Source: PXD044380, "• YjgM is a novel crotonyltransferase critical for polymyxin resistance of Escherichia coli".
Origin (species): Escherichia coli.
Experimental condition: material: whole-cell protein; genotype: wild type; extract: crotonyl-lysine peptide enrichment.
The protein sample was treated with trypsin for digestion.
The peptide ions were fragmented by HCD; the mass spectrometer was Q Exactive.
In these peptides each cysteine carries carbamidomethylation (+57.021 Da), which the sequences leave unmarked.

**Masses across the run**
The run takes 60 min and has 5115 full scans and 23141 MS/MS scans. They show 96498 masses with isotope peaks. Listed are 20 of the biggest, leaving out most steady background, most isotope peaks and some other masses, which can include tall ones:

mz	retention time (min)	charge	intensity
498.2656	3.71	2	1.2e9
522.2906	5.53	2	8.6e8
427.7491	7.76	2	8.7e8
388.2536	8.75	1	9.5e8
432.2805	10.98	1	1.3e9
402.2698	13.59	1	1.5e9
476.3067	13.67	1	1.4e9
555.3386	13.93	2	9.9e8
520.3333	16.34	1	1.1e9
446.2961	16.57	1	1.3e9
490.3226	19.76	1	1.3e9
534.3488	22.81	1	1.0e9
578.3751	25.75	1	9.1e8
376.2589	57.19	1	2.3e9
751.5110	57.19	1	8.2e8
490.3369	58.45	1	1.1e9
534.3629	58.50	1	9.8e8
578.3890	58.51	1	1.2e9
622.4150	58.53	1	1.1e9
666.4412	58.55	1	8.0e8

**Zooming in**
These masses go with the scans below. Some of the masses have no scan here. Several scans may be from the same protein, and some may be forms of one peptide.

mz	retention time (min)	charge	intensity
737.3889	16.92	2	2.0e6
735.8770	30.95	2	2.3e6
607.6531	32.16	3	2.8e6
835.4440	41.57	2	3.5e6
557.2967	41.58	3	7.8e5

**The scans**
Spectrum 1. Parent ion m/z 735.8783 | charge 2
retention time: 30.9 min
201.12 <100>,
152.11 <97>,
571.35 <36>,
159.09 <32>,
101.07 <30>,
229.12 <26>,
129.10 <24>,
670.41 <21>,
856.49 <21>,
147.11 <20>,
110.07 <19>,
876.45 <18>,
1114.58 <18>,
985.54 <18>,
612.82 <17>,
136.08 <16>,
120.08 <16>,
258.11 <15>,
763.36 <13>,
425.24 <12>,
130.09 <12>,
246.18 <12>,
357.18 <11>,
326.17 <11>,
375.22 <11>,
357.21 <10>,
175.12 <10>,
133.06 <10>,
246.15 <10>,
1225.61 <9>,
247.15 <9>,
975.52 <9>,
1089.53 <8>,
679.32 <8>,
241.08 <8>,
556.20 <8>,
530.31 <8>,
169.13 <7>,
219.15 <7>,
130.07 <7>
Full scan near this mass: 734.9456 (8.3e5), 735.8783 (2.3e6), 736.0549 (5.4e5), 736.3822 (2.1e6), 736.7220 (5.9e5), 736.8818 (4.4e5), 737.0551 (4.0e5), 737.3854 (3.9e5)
Best candidate: DIQEEWVK[Crotonyl]EVK
Certainty: 99%
From: 4-hydroxy-3-methylbut-2-enyl diphosphate reductase (ispH, P62625)
Interpreted peaks:
101.07 → Imm-Q
129.10 → y1-H2O
130.09 → y1-NH3
147.11 → y1
159.09 → Imm-W
201.12 → a2
229.12 → b2
246.18 → y2
258.11 → int(QE)
326.17 → int(K[Crotonyl]E)
357.18 → b3
357.21 → y3-H2O
375.22 → y3
425.24 → int(VK[Crotonyl]E)
571.35 → y4
612.82 → y9-H2O 2+
670.41 → y5
856.49 → y6
985.54 → y7
1114.58 → y8
1225.61 → y9-NH3

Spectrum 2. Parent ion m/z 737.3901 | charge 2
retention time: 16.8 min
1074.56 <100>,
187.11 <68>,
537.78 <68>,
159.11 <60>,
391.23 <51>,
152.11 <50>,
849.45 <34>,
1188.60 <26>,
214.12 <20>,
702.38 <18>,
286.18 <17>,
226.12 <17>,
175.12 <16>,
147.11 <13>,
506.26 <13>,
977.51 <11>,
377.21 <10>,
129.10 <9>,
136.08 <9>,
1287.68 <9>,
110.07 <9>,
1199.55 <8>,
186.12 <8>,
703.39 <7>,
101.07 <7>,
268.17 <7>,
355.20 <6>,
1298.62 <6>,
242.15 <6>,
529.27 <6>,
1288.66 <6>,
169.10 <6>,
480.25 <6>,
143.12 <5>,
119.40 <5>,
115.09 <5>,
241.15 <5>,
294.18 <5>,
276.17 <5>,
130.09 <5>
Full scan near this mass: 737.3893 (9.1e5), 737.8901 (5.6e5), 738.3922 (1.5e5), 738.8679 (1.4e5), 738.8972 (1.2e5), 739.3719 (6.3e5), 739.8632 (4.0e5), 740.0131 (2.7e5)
Best candidate: SVVNPQFK[Crotonyl]ETTR
Certainty: 99%
From: Phosphoethanolamine transferase EptC (eptC, P0CB39)
Interpreted peaks:
101.07 → Imm-Q
159.11 → a2
169.10 → b2-H2O
175.12 → y1
186.12 → int(VN-CO)
187.11 → b2
214.12 → int(VN)
226.12 → int(PQ)
268.17 → b3-H2O
276.17 → y2
286.18 → b3
377.21 → y3
480.25 → b5-NH3
506.26 → y4
529.27 → y8-NH3 2+
537.78 → y8 2+
702.38 → y5
849.45 → y6
977.51 → y7
1074.56 → y8
1188.60 → y9
1287.68 → y10

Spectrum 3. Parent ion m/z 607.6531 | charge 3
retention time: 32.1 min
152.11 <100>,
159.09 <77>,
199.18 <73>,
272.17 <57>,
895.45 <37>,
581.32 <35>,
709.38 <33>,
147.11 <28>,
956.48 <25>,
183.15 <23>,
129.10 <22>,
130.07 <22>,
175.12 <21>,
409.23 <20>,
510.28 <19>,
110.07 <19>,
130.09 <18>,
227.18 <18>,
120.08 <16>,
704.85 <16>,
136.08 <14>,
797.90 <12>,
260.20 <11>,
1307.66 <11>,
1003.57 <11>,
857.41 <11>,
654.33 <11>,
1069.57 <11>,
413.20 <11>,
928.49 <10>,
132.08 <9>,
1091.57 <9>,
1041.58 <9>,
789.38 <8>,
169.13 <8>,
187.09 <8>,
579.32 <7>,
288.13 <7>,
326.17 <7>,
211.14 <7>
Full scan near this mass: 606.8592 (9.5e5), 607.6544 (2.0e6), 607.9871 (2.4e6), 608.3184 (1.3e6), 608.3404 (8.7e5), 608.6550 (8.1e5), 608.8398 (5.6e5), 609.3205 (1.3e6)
Best candidate: LLWTSEK[Crotonyl]WQATHPR
Certainty: 90%
From: Phosphoethanolamine transferase EptC (eptC, P0CB39)
Interpreted peaks:
110.07 → Imm-H
159.09 → Imm-W
175.12 → y1
199.18 → a2
227.18 → b2
272.17 → y2
288.13 → int(WT)
326.17 → int(EK[Crotonyl])
409.23 → y3
413.20 → int(SEK[Crotonyl])
510.28 → y4
581.32 → y5
654.33 → y10 2+
704.85 → y11 2+
709.38 → y6
789.38 → y12-NH3 2+
797.90 → y12 2+
895.45 → y7
1091.57 → y8
1307.66 → y10

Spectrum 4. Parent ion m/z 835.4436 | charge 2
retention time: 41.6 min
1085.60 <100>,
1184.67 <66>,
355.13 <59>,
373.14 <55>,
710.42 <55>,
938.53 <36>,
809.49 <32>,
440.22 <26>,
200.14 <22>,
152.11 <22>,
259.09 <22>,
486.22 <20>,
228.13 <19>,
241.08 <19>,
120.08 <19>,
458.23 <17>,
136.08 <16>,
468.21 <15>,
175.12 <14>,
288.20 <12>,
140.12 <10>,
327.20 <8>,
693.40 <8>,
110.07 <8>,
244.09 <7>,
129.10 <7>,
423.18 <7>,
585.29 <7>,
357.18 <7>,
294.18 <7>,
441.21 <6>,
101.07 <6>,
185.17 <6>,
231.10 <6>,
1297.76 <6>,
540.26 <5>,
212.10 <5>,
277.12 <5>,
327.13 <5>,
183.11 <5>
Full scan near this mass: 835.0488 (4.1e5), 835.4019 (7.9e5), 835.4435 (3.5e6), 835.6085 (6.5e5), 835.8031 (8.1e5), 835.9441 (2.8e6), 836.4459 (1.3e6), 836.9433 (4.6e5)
Best candidate: EENIVFEVPK[Crotonyl]ELR
Certainty: 99%
From: 4-hydroxy-3-methylbut-2-enyl diphosphate reductase (ispH, P62625)
Interpreted peaks:
120.08 → Imm-F
175.12 → y1
200.14 → int(NI-CO)
228.13 → int(NI)
231.10 → a2
241.08 → b2-H2O
244.09 → int(EN)
259.09 → b2
277.12 → int(FE)
288.20 → y2
294.18 → int(PK[Crotonyl])
327.20 → int(NIV)
355.13 → b3-H2O
357.18 → int(ENI)
373.14 → b3
458.23 → a4
468.21 → b4-H2O
486.22 → b4
585.29 → b5
693.40 → y5-NH3
710.42 → y5
809.49 → y6
938.53 → y7
1085.60 → y8
1184.67 → y9
1297.76 → y10

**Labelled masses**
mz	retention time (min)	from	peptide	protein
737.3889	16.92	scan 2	SVVNPQFK[Crotonyl]ETTR	eptC
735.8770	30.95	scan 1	DIQEEWVK[Crotonyl]EVK	ispH
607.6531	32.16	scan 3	LLWTSEK[Crotonyl]WQATHPR	eptC
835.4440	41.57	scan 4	EENIVFEVPK[Crotonyl]ELR	ispH
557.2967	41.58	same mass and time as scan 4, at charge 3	EENIVFEVPK[Crotonyl]ELR	ispH

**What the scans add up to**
- Scans 1 and 4: 2 peptides of 4-hydroxy-3-methylbut-2-enyl diphosphate reductase (ispH, P62625). These scans cover residues 250-260 and 297-309 of its 316 residues.
- Scans 2 and 3: 2 peptides of Phosphoethanolamine transferase EptC (eptC, P0CB39). These scans cover residues 492-505 and 540-551 of its 577 residues.